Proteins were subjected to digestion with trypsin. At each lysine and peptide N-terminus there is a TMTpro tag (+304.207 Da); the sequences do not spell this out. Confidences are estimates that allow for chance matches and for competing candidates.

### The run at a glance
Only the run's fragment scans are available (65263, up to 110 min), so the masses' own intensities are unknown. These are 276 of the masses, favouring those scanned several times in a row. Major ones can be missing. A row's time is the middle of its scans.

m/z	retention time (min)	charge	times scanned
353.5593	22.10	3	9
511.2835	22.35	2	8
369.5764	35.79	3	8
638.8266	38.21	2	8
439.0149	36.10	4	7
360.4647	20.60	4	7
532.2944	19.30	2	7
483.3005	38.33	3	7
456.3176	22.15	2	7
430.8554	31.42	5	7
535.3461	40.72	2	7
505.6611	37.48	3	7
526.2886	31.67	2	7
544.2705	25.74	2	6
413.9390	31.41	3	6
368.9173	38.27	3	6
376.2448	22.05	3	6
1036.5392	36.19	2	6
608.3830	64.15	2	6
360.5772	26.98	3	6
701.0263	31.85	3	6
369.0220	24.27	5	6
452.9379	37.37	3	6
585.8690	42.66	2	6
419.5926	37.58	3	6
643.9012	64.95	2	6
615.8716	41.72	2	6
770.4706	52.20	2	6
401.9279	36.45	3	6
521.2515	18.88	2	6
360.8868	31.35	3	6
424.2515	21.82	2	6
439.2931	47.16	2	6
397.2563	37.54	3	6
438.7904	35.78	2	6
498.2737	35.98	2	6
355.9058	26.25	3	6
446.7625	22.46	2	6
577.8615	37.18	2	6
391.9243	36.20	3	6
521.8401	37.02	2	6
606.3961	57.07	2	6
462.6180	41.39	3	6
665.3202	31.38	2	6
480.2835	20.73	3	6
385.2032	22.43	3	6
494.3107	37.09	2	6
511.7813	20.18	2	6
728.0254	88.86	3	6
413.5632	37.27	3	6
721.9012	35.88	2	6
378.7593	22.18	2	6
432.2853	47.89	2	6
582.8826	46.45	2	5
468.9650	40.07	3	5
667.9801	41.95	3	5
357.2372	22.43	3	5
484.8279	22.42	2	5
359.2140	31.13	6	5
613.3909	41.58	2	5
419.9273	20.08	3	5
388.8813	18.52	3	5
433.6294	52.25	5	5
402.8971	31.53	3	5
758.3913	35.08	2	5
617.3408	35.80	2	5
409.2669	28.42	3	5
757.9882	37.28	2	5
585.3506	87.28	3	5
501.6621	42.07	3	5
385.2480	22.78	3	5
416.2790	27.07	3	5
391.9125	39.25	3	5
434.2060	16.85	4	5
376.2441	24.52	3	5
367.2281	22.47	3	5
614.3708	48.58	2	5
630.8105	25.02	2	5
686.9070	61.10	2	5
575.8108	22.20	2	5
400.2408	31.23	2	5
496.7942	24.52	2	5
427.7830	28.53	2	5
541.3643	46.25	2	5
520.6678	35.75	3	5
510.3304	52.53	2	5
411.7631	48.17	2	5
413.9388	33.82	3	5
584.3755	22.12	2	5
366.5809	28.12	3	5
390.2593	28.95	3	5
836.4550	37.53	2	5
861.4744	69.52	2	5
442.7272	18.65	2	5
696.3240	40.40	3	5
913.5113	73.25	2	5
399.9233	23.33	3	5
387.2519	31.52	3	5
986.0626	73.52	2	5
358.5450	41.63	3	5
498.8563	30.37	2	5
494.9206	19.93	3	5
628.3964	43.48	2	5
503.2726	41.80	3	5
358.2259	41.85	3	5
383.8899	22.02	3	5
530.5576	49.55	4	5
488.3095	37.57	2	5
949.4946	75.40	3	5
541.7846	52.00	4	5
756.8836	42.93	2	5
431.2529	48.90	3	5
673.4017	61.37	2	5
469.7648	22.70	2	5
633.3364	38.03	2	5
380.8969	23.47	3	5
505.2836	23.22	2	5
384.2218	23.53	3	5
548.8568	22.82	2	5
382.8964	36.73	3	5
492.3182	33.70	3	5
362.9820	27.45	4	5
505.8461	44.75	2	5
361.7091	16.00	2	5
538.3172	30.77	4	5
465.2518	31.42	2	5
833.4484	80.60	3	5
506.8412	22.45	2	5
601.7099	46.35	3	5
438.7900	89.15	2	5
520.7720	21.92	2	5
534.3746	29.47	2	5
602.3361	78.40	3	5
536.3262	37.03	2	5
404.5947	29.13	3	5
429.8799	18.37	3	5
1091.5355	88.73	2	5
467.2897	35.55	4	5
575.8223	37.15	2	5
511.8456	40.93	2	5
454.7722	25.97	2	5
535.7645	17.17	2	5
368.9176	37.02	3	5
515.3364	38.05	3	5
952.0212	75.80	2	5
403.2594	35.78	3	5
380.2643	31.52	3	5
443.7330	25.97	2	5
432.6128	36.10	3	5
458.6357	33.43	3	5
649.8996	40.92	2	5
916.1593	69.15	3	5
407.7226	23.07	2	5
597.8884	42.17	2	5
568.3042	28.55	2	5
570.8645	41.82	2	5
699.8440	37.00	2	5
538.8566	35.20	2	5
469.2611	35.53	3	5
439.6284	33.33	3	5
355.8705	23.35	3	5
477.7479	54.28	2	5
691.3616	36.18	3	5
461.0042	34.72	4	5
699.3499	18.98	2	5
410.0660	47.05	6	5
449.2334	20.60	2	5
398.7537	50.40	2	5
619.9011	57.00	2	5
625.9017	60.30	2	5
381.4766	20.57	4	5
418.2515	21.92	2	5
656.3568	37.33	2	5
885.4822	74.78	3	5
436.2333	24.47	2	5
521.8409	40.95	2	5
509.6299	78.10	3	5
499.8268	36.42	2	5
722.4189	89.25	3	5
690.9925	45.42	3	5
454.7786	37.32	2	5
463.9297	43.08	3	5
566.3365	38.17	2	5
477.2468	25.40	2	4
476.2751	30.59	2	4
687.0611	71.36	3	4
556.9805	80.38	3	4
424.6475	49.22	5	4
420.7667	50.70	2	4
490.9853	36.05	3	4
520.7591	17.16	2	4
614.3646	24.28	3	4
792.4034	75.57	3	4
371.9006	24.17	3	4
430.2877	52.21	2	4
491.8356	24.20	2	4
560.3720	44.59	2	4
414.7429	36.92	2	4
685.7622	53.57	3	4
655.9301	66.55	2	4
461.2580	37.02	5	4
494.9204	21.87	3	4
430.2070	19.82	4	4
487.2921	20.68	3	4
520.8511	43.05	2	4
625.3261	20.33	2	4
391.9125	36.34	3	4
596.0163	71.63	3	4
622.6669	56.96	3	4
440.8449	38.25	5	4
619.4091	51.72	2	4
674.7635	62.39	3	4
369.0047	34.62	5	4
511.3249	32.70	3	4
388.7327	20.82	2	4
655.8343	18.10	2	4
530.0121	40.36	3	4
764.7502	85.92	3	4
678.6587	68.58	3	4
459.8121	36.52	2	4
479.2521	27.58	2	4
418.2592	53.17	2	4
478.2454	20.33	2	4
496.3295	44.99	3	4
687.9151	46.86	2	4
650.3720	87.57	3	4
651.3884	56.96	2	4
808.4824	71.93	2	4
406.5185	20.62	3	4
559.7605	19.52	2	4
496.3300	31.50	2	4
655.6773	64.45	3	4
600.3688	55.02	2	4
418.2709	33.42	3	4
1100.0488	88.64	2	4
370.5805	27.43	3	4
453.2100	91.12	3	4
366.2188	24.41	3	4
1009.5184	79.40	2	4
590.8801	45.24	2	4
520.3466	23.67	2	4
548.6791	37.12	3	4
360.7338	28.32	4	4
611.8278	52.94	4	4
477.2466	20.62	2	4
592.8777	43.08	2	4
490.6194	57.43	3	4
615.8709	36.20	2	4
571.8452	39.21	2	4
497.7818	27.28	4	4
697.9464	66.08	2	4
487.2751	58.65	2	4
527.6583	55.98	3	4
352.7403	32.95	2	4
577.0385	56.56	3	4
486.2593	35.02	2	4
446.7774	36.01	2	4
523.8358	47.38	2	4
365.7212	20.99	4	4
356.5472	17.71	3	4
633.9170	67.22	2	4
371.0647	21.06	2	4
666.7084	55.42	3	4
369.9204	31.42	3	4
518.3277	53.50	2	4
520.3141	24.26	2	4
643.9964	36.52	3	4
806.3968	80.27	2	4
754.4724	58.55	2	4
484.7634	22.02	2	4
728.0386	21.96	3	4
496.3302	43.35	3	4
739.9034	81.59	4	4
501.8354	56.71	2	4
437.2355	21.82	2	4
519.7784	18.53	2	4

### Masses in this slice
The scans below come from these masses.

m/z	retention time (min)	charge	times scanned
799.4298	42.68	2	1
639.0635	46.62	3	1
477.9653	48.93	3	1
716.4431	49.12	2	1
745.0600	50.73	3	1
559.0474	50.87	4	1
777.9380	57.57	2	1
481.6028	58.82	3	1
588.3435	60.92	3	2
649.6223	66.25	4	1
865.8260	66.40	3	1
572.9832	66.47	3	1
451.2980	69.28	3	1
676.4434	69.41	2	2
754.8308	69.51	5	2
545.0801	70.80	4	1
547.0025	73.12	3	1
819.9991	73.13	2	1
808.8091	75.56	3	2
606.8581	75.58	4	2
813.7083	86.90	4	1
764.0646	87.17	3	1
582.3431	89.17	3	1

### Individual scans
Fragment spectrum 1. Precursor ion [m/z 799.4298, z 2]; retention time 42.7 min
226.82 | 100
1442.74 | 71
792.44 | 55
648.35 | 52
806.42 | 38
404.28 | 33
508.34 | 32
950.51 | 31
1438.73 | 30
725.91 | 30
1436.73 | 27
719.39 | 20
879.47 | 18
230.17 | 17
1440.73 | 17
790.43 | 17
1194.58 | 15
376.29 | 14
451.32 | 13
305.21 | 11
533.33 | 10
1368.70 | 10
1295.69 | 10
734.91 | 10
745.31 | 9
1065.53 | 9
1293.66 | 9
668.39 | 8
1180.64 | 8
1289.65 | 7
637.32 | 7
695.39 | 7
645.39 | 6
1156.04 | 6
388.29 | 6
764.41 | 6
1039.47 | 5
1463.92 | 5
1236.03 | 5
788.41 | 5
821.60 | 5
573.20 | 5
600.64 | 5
First choice: VEN(+0.98)ASPKDE
Posterior probability: 99%
Lower-ranked matches: none found
Fragment assignments: y3 = 695.39, y4 = 792.44, y5 = 879.47, y6 = 950.51, y7 = 1065.53, y8 = 1194.58, b1 = 404.28, b2 = 533.33, b3 = 648.35, b4 = 719.39, b5 = 806.42, b7^2 = 668.39, b8^2 = 725.91, b5-H2O = 788.41, a1 = 376.29, parent-H2O^2 = 790.43, internal-PKD = 645.39, whole tag = 305.21

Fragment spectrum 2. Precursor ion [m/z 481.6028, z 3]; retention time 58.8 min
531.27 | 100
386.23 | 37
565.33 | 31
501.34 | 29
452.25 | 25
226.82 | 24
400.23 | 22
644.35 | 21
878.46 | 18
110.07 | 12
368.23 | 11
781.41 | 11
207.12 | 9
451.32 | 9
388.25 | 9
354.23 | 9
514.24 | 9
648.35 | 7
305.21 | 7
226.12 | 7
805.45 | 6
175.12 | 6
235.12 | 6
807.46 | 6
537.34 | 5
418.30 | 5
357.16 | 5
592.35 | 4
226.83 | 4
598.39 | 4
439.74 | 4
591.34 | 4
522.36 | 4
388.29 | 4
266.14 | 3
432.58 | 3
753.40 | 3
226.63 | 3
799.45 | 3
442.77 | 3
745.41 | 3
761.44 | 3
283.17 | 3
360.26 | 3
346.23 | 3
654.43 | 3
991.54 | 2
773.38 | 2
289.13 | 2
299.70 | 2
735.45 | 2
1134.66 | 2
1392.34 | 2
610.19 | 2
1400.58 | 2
First choice: M(+15.99)LPHIPQMR
Posterior probability: 99%
Lower-ranked matches: none found
Fragment assignments: y1 = 175.12, y4 = 531.27, y4^2 = 266.14, y5 = 644.35, y6 = 781.41, y7 = 878.46, y7^2 = 439.74, y8 = 991.54, b1 = 452.25, b2 = 565.33, b4 = 799.45, b4^2 = 400.23, y2-NH3 = 289.13, y4-NH3 = 514.24, b2-CH4SO = 501.34, b3-CH4SO = 598.39, b4-CH4SO = 735.45, a2 = 537.34, internal-PH-CO = 207.12, internal-PQ = 226.12, internal-PH = 235.12, internal-PQM = 357.16, imm. H = 110.07, whole tag = 305.21

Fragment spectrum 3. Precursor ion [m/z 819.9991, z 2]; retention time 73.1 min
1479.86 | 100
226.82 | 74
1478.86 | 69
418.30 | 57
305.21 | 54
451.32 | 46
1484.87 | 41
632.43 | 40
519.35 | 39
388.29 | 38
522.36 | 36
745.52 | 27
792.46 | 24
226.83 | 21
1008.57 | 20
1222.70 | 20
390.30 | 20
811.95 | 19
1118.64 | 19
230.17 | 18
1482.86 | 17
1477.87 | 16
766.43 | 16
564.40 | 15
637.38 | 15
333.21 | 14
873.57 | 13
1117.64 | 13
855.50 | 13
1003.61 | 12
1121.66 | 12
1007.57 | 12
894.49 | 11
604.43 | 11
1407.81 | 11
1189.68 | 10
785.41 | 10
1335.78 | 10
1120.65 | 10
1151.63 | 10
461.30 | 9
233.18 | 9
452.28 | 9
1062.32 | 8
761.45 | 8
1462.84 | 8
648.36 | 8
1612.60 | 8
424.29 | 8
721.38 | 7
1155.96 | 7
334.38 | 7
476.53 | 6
First choice: LTLLQEDAK
Posterior probability: 99%
Lower-ranked matches: none found
Fragment assignments: y1 = 451.32, y2 = 522.36, y3 = 637.38, y4 = 766.43, y5 = 894.49, y6 = 1007.57, y7 = 1120.65, b1 = 418.30, b2 = 519.35, b3 = 632.43, b4 = 745.52, b5 = 873.57, b7 = 1117.64, a1 = 390.30, a3 = 604.43, whole tag = 305.21, y7+i = 1121.66

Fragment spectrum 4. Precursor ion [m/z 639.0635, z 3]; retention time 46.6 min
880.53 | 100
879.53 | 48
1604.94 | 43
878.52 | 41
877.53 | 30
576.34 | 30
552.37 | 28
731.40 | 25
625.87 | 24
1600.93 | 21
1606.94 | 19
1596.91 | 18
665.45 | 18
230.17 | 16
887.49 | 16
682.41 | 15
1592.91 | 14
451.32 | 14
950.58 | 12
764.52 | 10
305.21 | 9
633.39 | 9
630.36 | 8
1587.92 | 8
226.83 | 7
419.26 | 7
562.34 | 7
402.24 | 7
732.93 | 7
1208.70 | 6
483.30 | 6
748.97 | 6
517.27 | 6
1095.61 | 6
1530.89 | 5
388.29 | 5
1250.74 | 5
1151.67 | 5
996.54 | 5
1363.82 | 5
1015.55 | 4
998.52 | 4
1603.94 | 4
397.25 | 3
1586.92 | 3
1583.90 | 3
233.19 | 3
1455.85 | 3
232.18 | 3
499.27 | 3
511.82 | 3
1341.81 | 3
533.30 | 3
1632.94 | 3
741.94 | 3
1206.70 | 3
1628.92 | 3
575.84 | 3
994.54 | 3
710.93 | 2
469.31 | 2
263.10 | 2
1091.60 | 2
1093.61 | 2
First choice: NNKGEVITK
Posterior probability: 99%
Lower-ranked matches: none found
Fragment assignments: y1 = 451.32, y2 = 552.37, y3 = 665.45, y4 = 764.52, y6 = 950.58, y8^2 = 748.97, b1 = 419.26, b2 = 533.30, b3^2 = 483.30, b4^2 = 511.82, b5 = 1151.67, b5^2 = 576.34, b6 = 1250.74, b6^2 = 625.87, b7 = 1363.82, b7^2 = 682.41, b8^2 = 732.93, parent-NH3^3 = 633.39, whole tag = 305.21

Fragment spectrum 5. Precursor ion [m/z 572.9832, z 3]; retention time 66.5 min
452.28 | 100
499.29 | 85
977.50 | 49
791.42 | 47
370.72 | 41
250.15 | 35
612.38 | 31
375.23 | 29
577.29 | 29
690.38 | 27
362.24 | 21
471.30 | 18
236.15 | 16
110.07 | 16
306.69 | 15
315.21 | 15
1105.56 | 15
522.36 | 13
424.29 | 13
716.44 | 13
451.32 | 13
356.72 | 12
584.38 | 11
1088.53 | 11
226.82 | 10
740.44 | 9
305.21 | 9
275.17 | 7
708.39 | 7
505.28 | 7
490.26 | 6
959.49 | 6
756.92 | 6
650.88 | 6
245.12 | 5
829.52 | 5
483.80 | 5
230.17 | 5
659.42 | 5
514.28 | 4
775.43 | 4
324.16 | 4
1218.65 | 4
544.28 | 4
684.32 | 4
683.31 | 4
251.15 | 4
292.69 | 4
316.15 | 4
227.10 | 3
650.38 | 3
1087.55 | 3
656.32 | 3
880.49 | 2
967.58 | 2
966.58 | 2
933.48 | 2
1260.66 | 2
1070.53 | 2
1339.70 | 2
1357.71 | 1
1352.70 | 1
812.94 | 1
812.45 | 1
First choice: GHLQWTLSDISR
Posterior probability: 99%
Lower-ranked matches: none found
Fragment assignments: y3 = 375.23, y4 = 490.26, y5 = 577.29, y6 = 690.38, y7 = 791.42, y8 = 977.50, y9 = 1105.56, y10 = 1218.65, b1 = 362.24, b2 = 499.29, b2^2 = 250.15, b3 = 612.38, b3^2 = 306.69, b4 = 740.44, b4^2 = 370.72, b6^2 = 514.28, y2-NH3 = 245.12, y8-H2O = 959.49, y9-H2O = 1087.55, y9-NH3 = 1088.53, y9-H2O^2 = 544.28, b6-H2O^2 = 505.28, a2 = 471.30, a3 = 584.38, internal-HL = 251.15, internal-LSD = 316.15, imm. H = 110.07, whole tag = 305.21

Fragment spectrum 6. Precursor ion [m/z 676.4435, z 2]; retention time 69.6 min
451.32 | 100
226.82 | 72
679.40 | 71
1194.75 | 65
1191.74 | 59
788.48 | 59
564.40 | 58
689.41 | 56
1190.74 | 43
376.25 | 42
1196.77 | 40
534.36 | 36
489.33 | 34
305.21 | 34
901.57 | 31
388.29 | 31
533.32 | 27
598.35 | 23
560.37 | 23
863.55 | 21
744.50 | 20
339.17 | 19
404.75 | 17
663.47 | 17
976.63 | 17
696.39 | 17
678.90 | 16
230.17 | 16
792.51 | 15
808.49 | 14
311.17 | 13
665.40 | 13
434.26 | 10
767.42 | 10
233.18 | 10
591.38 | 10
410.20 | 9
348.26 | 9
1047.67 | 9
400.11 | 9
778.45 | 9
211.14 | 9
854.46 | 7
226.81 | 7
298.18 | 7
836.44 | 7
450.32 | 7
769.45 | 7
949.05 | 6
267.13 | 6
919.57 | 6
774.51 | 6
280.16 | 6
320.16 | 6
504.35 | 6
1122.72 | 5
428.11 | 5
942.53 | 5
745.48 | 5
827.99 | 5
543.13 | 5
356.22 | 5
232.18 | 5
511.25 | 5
First choice: ALAEVIK
Posterior probability: 65%
Lower-ranked matches: ALAEVLK - 35%
The I/L forms fit the peaks equally well.
Fragment assignments (best match): y1 = 451.32, y2 = 564.40, y3 = 663.47, y4 = 792.51, y5 = 863.55, y6 = 976.63, b1 = 376.25, b2 = 489.33, b3 = 560.37, b4 = 689.41, b5 = 788.48, b6 = 901.57, y4-H2O = 774.51, a1 = 348.26, whole tag = 305.21
Another precursor seems to contribute: EVYASAKPTVLEPIM(+15.99)K (4+), giving b2 = 533.32, y2 = 598.35, b3 = 696.39, b4 = 767.42, y4 = 808.49, b5 = 854.46

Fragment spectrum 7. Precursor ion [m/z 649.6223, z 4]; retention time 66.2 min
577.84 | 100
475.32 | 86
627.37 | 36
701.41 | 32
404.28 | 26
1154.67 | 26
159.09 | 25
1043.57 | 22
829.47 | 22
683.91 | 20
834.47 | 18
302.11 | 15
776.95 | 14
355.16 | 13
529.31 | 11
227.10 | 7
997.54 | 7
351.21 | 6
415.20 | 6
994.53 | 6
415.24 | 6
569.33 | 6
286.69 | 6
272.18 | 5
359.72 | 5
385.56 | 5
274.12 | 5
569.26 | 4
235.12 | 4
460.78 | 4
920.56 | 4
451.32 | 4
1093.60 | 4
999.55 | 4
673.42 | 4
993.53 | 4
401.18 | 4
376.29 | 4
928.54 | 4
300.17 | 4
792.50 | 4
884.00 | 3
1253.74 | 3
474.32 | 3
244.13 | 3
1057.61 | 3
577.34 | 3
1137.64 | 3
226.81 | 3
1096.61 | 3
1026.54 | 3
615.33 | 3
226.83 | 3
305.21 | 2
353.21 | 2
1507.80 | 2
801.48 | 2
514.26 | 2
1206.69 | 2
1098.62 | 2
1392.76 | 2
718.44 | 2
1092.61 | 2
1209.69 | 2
First choice: VAPEQVDWIVPHQANKR
Posterior probability: 99%
Lower-ranked matches: none found
Fragment assignments: y4 = 792.50, y5 = 920.56, y5^2 = 460.78, y6 = 1057.61, y6^2 = 529.31, y6^3 = 353.21, y7 = 1154.67, y7^2 = 577.84, y7^3 = 385.56, y8 = 1253.74, y8^2 = 627.37, y9^2 = 683.91, y10^2 = 776.95, y11^2 = 834.47, y12^2 = 884.00, b1 = 404.28, b2 = 475.32, b4 = 701.41, b5 = 829.47, b6 = 928.54, b7 = 1043.57, y7-NH3 = 1137.64, y7-NH3^2 = 569.33, b7-NH3 = 1026.54, a1 = 376.29, a4 = 673.42, a5 = 801.48, internal-PE = 227.10, internal-PH = 235.12, internal-WI-CO = 272.18, internal-DW-CO = 274.12, internal-WI = 300.17, internal-DW = 302.11, internal-PEQ = 355.16, internal-VDW = 401.18, internal-DWI = 415.20, internal-VDWI = 514.26, internal-PEQVD = 569.26, imm. W = 159.09, whole tag = 305.21

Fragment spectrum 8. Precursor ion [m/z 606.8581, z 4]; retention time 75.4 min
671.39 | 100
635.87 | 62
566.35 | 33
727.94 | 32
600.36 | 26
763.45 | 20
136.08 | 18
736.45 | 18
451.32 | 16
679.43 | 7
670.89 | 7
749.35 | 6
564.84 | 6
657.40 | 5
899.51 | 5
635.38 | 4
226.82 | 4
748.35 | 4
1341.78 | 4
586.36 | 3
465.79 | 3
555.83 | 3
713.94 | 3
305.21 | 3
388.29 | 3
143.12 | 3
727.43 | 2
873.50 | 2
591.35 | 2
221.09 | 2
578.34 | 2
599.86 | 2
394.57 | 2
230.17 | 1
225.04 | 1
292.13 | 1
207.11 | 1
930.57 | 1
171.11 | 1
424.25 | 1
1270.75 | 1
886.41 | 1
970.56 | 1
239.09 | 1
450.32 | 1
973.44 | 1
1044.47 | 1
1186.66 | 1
First choice: RIINEPTAAALAYGLDK
Posterior probability: 99%
Lower-ranked matches: none found
Fragment assignments: y1 = 451.32, y2 = 566.35, y3 = 679.43, y4 = 736.45, y5 = 899.51, y6 = 970.56, b5 = 930.57, b5^2 = 465.79, b7^2 = 564.84, b8^2 = 600.36, b9 = 1270.75, b9^2 = 635.87, b10 = 1341.78, b10^2 = 671.39, b11^2 = 727.94, b12^2 = 763.45, b14^2 = 873.50, b7-H2O^2 = 555.83, b8-H2O^2 = 591.35, internal-GL-CO = 143.12, internal-GL = 171.11, internal-YG = 221.09, internal-AYG = 292.13, imm. Y = 136.08, whole tag = 305.21

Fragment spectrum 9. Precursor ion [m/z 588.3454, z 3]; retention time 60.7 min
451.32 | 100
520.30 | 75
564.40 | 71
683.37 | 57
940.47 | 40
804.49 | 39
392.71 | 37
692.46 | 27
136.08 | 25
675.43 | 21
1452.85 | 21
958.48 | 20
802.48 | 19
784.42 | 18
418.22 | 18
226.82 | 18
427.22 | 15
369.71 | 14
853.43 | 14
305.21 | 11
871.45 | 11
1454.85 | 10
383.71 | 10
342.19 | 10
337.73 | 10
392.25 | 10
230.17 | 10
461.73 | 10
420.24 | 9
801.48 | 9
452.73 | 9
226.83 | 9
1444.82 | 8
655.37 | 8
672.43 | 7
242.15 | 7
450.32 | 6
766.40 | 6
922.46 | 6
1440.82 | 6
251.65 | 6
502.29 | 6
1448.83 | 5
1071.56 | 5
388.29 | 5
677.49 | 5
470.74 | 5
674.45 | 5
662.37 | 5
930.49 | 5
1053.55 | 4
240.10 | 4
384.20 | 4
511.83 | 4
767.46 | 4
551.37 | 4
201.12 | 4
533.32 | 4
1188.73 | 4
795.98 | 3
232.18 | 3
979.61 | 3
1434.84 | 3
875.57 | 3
First choice: SQYTSSLQLK
Posterior probability: 99%
Lower-ranked matches: none found
Fragment assignments: y1 = 451.32, y2 = 564.40, y3 = 692.46, y6 = 979.61, b1 = 392.25, b2 = 520.30, b3 = 683.37, b4 = 784.42, b5 = 871.45, b6 = 958.48, b7 = 1071.56, y3-H2O = 674.45, y3-NH3 = 675.43, b2-H2O = 502.29, b4-H2O = 766.40, b5-H2O = 853.43, b6-H2O = 940.47, b7-H2O = 1053.55, a3 = 655.37, a6 = 930.49, internal-SL = 201.12, internal-LQ = 242.15, imm. Y = 136.08, whole tag = 305.21

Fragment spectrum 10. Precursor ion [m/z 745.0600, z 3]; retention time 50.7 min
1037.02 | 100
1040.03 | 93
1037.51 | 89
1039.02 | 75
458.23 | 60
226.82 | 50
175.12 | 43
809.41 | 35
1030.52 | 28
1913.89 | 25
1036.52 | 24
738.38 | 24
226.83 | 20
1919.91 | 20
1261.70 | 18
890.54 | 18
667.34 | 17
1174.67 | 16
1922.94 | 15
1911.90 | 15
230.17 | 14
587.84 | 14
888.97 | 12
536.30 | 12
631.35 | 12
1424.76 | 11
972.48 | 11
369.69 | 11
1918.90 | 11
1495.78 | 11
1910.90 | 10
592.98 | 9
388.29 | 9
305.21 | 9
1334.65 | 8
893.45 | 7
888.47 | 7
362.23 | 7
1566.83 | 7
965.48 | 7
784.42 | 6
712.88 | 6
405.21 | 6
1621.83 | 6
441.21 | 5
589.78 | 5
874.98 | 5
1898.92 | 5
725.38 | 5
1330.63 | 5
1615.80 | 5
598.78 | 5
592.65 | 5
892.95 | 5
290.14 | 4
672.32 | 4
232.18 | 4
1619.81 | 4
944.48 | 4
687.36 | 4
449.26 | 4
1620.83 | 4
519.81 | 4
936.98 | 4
First choice: GSSMAAYSHFKPADR
Posterior probability: 99%
Lower-ranked matches: none found
Fragment assignments: y1 = 175.12, y2 = 290.14, y4 = 458.23, y5 = 890.54, y7 = 1174.67, y7^2 = 587.84, y8 = 1261.70, y8^2 = 631.35, y9 = 1424.76, y9^2 = 712.88, y11 = 1566.83, y13^2 = 892.95, b1 = 362.23, b2 = 449.26, b3 = 536.30, b4 = 667.34, b5 = 738.38, b6 = 809.41, b7 = 972.48, b9^2 = 598.78, b10^2 = 672.32, b11^2 = 888.47, y4-NH3 = 441.21, b9-H2O^2 = 589.78, a7 = 944.48, whole tag = 305.21, b11^2+i = 888.97, y13^2+i = 893.45

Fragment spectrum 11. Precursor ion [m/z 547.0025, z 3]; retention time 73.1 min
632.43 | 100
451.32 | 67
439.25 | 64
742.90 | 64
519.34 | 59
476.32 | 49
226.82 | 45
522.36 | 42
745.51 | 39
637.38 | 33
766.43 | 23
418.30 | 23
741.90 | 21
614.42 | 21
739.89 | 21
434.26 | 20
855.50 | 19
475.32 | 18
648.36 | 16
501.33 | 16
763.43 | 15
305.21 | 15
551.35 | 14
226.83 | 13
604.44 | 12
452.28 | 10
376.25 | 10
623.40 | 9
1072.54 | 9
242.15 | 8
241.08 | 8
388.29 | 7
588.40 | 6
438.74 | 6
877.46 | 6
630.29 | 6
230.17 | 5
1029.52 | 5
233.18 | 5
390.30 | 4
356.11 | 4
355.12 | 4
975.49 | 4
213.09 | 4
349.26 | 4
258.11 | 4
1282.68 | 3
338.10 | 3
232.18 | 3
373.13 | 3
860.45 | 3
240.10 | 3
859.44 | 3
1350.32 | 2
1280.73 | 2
The same neutral mass as scan 3, in a different charge state and at about the same time. Recurring here: that scan's b1, b2, b3, b4, y1, y2, y3 and y4.
First choice: LTLLQEDAK
Posterior probability: 99%
Lower-ranked matches: none found
Fragment assignments: y1 = 451.32, y2 = 522.36, y3 = 637.38, y4 = 766.43, b1 = 418.30, b2 = 519.34, b3 = 632.43, b4 = 745.51, y5-NH3 = 877.46, y5-H2O^2 = 438.74, b2-H2O = 501.33, b3-H2O = 614.42, a1 = 390.30, a3 = 604.44, internal-QE-H2O = 240.10, internal-LQ = 242.15, internal-QE = 258.11, internal-QED-H2O = 355.12, internal-QED = 373.13, whole tag = 305.21

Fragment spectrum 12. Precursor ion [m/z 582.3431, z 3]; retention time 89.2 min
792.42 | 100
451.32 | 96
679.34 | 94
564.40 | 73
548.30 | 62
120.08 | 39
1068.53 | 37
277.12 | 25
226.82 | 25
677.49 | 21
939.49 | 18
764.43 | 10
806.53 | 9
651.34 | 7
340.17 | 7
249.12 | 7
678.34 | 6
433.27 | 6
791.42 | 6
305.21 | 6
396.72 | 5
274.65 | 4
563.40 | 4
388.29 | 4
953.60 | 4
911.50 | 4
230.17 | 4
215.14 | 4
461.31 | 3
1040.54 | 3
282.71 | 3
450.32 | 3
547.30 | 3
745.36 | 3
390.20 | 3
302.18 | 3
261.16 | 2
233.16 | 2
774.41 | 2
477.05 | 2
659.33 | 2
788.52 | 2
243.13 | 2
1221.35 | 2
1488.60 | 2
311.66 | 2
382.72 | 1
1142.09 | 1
First choice: QDMIFEILK
Posterior probability: 99%
Lower-ranked matches: none found
Fragment assignments: y1 = 451.32, y2 = 564.40, y2^2 = 282.71, y3 = 677.49, y4 = 806.53, y5 = 953.60, b1 = 433.27, b2 = 548.30, b3 = 679.34, b4 = 792.42, b5 = 939.49, b6 = 1068.53, y4-H2O = 788.52, b4-H2O = 774.41, a3 = 651.34, a4 = 764.43, a5 = 911.50, a6 = 1040.54, internal-EI-CO = 215.14, internal-IF-CO = 233.16, internal-EI = 243.13, internal-FE-CO = 249.12, internal-IF = 261.16, internal-FE = 277.12, internal-IFE = 390.20, imm. F = 120.08, whole tag = 305.21

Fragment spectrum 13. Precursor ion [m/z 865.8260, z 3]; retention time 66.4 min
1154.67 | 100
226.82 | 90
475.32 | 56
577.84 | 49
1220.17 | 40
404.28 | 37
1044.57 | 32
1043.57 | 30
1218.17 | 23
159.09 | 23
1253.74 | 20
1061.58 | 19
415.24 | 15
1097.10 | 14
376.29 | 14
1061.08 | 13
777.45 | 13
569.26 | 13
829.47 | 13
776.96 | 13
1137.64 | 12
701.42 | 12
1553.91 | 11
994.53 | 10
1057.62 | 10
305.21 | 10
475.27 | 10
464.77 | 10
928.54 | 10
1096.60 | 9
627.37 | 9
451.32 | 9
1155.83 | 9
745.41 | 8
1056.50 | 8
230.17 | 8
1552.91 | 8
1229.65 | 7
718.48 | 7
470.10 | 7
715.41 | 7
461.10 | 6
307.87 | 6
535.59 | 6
Same neutral mass as scan 7, at another charge and at about the same time. Shared peaks include that scan's b6, b7, y6, y7, y7^2, y8, y8^2 and y10^2.
First choice: VAPEQVDWIVPHQANKR
Posterior probability: 99%
Lower-ranked matches: none found
Fragment assignments: y6 = 1057.62, y7 = 1154.67, y7^2 = 577.84, y8 = 1253.74, y8^2 = 627.37, y10 = 1552.91, y10^2 = 776.96, y15^2 = 1061.08, y16^2 = 1096.60, b1 = 404.28, b2 = 475.32, b4 = 701.42, b5 = 829.47, b6 = 928.54, b7 = 1043.57, b8 = 1229.65, y7-NH3 = 1137.64, a1 = 376.29, internal-PEQVD = 569.26, imm. W = 159.09, whole tag = 305.21, y10^2+i = 777.45, b7+i = 1044.57, y15^2+i = 1061.58, y16^2+i = 1097.10, y10+i = 1553.91

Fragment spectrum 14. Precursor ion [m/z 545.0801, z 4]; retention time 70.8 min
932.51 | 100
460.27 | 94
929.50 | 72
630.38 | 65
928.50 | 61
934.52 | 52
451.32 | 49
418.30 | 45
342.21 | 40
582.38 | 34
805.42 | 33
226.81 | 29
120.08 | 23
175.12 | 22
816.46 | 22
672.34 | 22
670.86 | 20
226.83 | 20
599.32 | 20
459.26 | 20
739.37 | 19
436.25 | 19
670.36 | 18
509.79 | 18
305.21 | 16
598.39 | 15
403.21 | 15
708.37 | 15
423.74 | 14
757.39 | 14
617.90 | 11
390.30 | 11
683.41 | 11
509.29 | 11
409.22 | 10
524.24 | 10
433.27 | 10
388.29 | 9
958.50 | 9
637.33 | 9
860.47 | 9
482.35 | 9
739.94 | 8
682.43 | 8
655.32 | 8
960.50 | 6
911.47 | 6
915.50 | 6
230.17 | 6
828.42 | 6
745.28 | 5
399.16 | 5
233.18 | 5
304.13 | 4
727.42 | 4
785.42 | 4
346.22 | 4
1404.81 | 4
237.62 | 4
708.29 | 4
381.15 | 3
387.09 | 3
First choice: IKLAEAEDTFK
Posterior probability: 99%
Lower-ranked matches: none found
Fragment assignments: y1 = 451.32, y2 = 598.39, b1 = 418.30, b3^2 = 482.35, b5^2 = 582.38, b6^2 = 617.90, b7^2 = 682.43, b8^2 = 739.94, a1 = 390.30, imm. F = 120.08, whole tag = 305.21

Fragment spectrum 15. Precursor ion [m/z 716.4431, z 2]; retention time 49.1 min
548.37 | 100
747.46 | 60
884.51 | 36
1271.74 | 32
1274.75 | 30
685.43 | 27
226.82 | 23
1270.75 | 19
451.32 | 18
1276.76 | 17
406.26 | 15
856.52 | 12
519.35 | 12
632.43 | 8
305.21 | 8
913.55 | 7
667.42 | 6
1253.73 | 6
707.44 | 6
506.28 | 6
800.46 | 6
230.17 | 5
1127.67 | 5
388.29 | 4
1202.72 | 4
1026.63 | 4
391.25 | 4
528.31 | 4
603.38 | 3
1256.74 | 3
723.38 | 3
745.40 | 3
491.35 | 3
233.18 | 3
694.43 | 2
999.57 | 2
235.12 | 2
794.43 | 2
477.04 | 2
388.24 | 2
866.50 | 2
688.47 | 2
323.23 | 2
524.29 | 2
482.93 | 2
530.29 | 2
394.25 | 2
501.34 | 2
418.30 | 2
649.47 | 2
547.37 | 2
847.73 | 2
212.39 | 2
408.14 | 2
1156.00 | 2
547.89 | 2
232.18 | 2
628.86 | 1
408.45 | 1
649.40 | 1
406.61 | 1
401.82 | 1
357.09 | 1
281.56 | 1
First choice: TILDHPK
Posterior probability: 99%
Lower-ranked matches: none found
Fragment assignments: y1 = 451.32, y2 = 548.37, y3 = 685.43, y4 = 800.46, y5 = 913.55, y6 = 1026.63, b1 = 406.26, b2 = 519.35, b3 = 632.43, b4 = 747.46, b5 = 884.51, y3-H2O = 667.42, b2-H2O = 501.34, b5-H2O = 866.50, a2 = 491.35, a5 = 856.52, parent-H2O^2 = 707.44, internal-HP = 235.12, whole tag = 305.21

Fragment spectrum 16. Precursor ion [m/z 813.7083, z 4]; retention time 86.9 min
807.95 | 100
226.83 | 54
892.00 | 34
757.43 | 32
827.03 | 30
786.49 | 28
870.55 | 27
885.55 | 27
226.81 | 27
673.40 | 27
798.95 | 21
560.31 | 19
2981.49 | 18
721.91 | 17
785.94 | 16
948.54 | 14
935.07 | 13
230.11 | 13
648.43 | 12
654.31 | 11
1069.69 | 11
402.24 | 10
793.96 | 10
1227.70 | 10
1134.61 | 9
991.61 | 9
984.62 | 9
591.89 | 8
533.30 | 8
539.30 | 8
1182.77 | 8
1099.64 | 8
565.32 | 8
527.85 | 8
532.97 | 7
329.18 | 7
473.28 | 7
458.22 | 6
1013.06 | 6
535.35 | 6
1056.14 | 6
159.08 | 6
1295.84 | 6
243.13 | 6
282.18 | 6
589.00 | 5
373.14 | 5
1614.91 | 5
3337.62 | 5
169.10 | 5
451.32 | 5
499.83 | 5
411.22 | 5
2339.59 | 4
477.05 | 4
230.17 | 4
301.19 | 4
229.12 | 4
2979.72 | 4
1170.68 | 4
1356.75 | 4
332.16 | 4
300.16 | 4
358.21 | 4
First choice: IKGFSGEDATPALEGADVVLISAGVAR
Posterior probability: 99%
Lower-ranked matches: none found
Fragment assignments: y4 = 402.24, y5 = 473.28, y6 = 560.31, y7 = 673.40, y8 = 786.49, y9 = 885.55, y10 = 984.62, y11 = 1099.64, y12 = 1170.68, y13 = 1227.70, y14 = 1356.75, b4^2 = 527.85, b8^2 = 721.91, b9^2 = 757.43, b10 = 1614.91, b10^2 = 807.95, b12^2 = 892.00, b13^2 = 948.54, b14^2 = 1013.06, b17^2 = 1134.61, b10-H2O^2 = 798.95, internal-SA = 159.08, internal-PA = 169.10, internal-LE = 243.13, internal-PAL = 282.18, internal-LEG = 300.16, internal-ISAG = 329.18, internal-GEDA = 373.14, internal-PALE = 411.22

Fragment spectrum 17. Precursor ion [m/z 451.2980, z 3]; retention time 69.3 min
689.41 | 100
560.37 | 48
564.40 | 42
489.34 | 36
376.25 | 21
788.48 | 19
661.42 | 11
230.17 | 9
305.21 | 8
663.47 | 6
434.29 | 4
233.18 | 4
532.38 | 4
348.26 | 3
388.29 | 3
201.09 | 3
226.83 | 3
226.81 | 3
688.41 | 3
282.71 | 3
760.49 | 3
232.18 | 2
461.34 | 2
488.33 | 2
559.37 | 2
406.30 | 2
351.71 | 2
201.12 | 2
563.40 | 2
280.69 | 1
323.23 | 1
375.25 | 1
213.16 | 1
First choice: ALAEVIK
Posterior probability: 60%
Lower-ranked matches: ALAEVLK - 35%
The I/L forms fit the peaks equally well.
Fragment assignments (best match): y2 = 564.40, y2^2 = 282.71, y3 = 663.47, b1 = 376.25, b2 = 489.34, b3 = 560.37, b4 = 689.41, b5 = 788.48, y1-NH3 = 434.29, a1 = 348.26, a2 = 461.34, a3 = 532.38, a4 = 661.42, a5 = 760.49, internal-AE = 201.09, internal-VI = 213.16, whole tag = 305.21

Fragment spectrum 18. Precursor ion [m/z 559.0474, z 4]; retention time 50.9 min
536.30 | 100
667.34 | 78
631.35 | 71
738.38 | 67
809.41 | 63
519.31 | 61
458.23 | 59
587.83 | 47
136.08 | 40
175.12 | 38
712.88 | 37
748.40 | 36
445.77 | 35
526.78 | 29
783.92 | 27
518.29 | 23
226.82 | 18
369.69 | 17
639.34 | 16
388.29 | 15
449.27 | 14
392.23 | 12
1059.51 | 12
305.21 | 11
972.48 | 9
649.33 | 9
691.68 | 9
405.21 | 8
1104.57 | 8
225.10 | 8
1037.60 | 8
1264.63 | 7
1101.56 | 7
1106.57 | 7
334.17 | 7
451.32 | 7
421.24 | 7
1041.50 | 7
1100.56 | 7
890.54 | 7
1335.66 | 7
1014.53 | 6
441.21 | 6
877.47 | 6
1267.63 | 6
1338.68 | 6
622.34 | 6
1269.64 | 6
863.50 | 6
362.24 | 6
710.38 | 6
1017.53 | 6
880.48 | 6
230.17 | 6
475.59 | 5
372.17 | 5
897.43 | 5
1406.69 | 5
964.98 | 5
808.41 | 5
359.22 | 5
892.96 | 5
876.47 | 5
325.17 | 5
Same neutral mass as scan 10, at another charge and at about the same time. Shared peaks include that scan's b7, y1, y4, y5, y7^2, y8^2, y9^2 and y13^2.
First choice: GSSMAAYSHFKPADR
Posterior probability: 99%
Lower-ranked matches: none found
Fragment assignments: y1 = 175.12, y4 = 458.23, y5 = 890.54, y5^2 = 445.77, y6 = 1037.60, y6^2 = 519.31, y7^2 = 587.83, y7^3 = 392.23, y8^2 = 631.35, y8^3 = 421.24, y9^2 = 712.88, y9^3 = 475.59, y10^2 = 748.40, y11^2 = 783.92, y13^2 = 892.96, b1 = 362.24, b2 = 449.27, b3 = 536.30, b4 = 667.34, b5 = 738.38, b6 = 809.41, b7 = 972.48, b8 = 1059.51, y4-NH3 = 441.21, y8-H2O^2 = 622.34, b3-H2O = 518.29, b4-H2O = 649.33, b8-H2O = 1041.50, a4 = 639.34, a5 = 710.38, internal-SH = 225.10, internal-SHF = 372.17, imm. Y = 136.08, whole tag = 305.21

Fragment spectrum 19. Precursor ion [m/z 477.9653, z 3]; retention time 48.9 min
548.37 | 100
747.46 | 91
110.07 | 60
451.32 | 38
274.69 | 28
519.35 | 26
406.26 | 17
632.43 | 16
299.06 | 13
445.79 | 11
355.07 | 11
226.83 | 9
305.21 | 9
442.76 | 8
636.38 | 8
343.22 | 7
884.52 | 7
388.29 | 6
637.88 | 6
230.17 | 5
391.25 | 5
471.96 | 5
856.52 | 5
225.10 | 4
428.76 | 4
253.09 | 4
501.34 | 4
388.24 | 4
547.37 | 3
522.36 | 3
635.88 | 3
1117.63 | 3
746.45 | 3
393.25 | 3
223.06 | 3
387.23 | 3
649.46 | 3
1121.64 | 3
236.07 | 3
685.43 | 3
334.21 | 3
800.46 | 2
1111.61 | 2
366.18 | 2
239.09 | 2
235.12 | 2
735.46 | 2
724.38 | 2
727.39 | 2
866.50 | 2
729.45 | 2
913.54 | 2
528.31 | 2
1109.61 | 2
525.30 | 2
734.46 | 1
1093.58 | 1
Same neutral mass as scan 15, at another charge and at about the same time. Shared peaks include scan 15's b3, b4, b5, y1, y2, y3, y4 and y5.
First choice: TILDHPK
Posterior probability: 99%
Lower-ranked matches: none found
Fragment assignments: y1 = 451.32, y2 = 548.37, y2^2 = 274.69, y3 = 685.43, y3^2 = 343.22, y4 = 800.46, y5 = 913.54, b1 = 406.26, b2 = 519.35, b3 = 632.43, b4 = 747.46, b5 = 884.52, b5^2 = 442.76, b2-H2O = 501.34, b4-H2O = 729.45, b5-H2O = 866.50, a5 = 856.52, parent-H2O^3 = 471.96, internal-DH-CO = 225.10, internal-HP = 235.12, internal-DH = 253.09, internal-LDH = 366.18, imm. H = 110.07, whole tag = 305.21

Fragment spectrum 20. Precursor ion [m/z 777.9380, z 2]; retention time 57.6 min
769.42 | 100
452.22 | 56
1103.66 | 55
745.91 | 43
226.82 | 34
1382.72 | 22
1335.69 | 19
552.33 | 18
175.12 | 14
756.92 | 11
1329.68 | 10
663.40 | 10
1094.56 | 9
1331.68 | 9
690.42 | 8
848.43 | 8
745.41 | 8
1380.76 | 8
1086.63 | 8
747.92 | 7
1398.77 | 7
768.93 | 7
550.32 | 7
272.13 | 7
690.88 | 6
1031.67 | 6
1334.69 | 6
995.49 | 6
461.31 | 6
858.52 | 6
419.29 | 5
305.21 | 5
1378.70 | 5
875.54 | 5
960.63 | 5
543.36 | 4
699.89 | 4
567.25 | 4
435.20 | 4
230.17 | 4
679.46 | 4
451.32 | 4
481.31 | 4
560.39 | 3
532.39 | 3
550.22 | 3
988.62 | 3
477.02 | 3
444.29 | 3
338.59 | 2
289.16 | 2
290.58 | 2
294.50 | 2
First choice: RVFPAIDYNR
Posterior probability: 99%
Lower-ranked matches: none found
Fragment assignments: y1 = 175.12, y2 = 289.16, y3 = 452.22, y4 = 567.25, y7 = 848.43, y8 = 995.49, y9 = 1094.56, b1 = 461.31, b2 = 560.39, b5 = 875.54, b6 = 988.62, b7 = 1103.66, b7^2 = 552.33, b9 = 1380.76, b9^2 = 690.88, y2-NH3 = 272.13, y3-NH3 = 435.20, y4-NH3 = 550.22, b2-NH3 = 543.36, b3-NH3 = 690.42, b5-NH3 = 858.52, b7-NH3 = 1086.63, a2 = 532.39, a3 = 679.46, a6 = 960.63, parent-H2O^2 = 768.93, parent-NH3^2 = 769.42, whole tag = 305.21

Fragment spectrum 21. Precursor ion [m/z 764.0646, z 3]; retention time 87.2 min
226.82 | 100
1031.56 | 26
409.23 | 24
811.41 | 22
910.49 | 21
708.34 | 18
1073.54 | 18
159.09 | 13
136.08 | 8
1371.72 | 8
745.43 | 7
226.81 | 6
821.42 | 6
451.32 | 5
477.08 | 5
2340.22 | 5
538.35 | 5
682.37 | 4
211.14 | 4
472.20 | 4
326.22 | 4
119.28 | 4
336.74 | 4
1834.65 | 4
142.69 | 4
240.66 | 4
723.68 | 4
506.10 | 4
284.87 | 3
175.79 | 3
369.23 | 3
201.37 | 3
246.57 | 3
First choice: ETFEVYWPLLPSDPHR
Posterior probability: 99%
Lower-ranked matches: none found
Fragment assignments: y3 = 409.23, y6 = 708.34, y7 = 821.42, y9 = 1031.56, b3 = 682.37, b4 = 811.41, b5 = 910.49, b6 = 1073.54, internal-PL = 211.14, imm. Y = 136.08, imm. W = 159.09

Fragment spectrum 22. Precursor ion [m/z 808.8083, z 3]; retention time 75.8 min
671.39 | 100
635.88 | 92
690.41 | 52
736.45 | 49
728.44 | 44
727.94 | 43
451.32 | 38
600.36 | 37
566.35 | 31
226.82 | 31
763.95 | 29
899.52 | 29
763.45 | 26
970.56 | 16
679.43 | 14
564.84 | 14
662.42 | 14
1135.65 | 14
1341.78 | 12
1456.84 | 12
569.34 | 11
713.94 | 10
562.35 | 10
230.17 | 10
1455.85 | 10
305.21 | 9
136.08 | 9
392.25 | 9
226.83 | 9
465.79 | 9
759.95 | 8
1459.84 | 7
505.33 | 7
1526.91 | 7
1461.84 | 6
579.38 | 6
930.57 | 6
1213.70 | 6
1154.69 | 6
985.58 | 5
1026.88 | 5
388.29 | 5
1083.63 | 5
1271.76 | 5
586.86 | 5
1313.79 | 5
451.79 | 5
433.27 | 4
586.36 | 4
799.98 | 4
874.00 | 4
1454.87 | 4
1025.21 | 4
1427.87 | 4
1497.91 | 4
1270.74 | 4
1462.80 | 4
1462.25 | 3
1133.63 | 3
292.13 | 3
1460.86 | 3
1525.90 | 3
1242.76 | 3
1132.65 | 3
The same neutral mass as scan 8, in a different charge state and at about the same time. Recurring here: that scan's b11^2, b12^2, y1, y2, y3, y4, y5 and y6.
First choice: RIINEPTAAALAYGLDK
Posterior probability: 99%
Lower-ranked matches: none found
Fragment assignments: y1 = 451.32, y2 = 566.35, y3 = 679.43, y4 = 736.45, y5 = 899.52, y6 = 970.56, y7 = 1083.63, b5 = 930.57, b5^2 = 465.79, b7^2 = 564.84, b8^2 = 600.36, b9 = 1270.74, b9^2 = 635.88, b10 = 1341.78, b10^2 = 671.39, b11 = 1454.87, b11^2 = 727.94, b12 = 1525.90, b12^2 = 763.45, a10 = 1313.79, a12 = 1497.91, internal-AYG = 292.13, imm. Y = 136.08, whole tag = 305.21, b11^2+i = 728.44, b12^2+i = 763.95, b9+i = 1271.76

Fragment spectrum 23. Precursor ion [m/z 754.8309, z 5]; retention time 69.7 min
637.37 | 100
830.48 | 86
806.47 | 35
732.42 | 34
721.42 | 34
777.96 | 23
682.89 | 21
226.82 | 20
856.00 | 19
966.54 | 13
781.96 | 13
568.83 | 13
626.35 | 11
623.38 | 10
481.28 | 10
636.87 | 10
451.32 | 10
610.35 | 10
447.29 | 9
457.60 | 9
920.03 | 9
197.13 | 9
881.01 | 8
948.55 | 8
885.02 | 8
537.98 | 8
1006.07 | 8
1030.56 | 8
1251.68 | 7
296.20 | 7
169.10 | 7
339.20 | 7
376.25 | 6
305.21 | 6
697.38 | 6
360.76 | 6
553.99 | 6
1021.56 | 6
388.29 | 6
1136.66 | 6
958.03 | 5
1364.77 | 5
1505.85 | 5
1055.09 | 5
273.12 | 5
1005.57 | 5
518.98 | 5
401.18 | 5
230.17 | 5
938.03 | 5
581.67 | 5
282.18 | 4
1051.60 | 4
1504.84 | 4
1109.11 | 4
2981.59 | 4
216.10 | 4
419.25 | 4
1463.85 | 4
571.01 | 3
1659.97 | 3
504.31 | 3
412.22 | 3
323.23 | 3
First choice: AAYSSGKPAIGVGAGNTPVVIDETADIKR
Posterior probability: 99%
Lower-ranked matches: none found
Fragment assignments: y3^2 = 360.76, y6^2 = 504.31, y7 = 1136.66, y7^2 = 568.83, y8 = 1251.68, y8^2 = 626.35, y9 = 1364.77, y9^2 = 682.89, y10 = 1463.85, y10^2 = 732.42, y11^2 = 781.96, y12 = 1659.97, y12^2 = 830.48, y12^3 = 553.99, y13^2 = 881.01, y14^2 = 938.03, y15^2 = 966.54, y17^2 = 1030.56, b1 = 376.25, b2 = 447.29, b3 = 610.35, b4 = 697.38, b7^2 = 637.37, b9^2 = 721.42, b10^2 = 777.96, b11^2 = 806.47, b12^2 = 856.00, b14^2 = 920.03, b15^2 = 948.55, b16^2 = 1005.57, y15-NH3^2 = 958.03, y17-H2O^2 = 1021.56, internal-PA = 169.10, internal-PV = 197.13, internal-NT = 216.10, internal-GNT = 273.12, internal-PAI = 282.18, internal-PVV = 296.20, internal-PAIG = 339.20, internal-NTPV = 412.22, whole tag = 305.21, b16^2+i = 1006.07

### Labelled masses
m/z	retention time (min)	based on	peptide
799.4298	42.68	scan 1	VEN(+0.98)ASPKDE
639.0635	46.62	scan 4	NNKGEVITK
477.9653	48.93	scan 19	TILDHPK
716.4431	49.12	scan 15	TILDHPK
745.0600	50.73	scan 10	GSSMAAYSHFKPADR
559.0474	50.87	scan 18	GSSMAAYSHFKPADR
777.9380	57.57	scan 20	RVFPAIDYNR
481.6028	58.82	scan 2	M(+15.99)LPHIPQMR
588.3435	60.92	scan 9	SQYTSSLQLK
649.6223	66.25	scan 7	VAPEQVDWIVPHQANKR
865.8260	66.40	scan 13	VAPEQVDWIVPHQANKR
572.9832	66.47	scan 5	GHLQWTLSDISR
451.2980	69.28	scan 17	ALAEVIK (I or L uncertain)
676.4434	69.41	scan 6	ALAEVIK (I or L uncertain)
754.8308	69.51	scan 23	AAYSSGKPAIGVGAGNTPVVIDETADIKR
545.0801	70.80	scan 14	IKLAEAEDTFK
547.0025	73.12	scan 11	LTLLQEDAK
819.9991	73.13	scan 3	LTLLQEDAK
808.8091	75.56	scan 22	RIINEPTAAALAYGLDK
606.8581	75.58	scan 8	RIINEPTAAALAYGLDK
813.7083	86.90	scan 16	IKGFSGEDATPALEGADVVLISAGVAR
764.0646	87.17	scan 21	ETFEVYWPLLPSDPHR
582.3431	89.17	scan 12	QDMIFEILK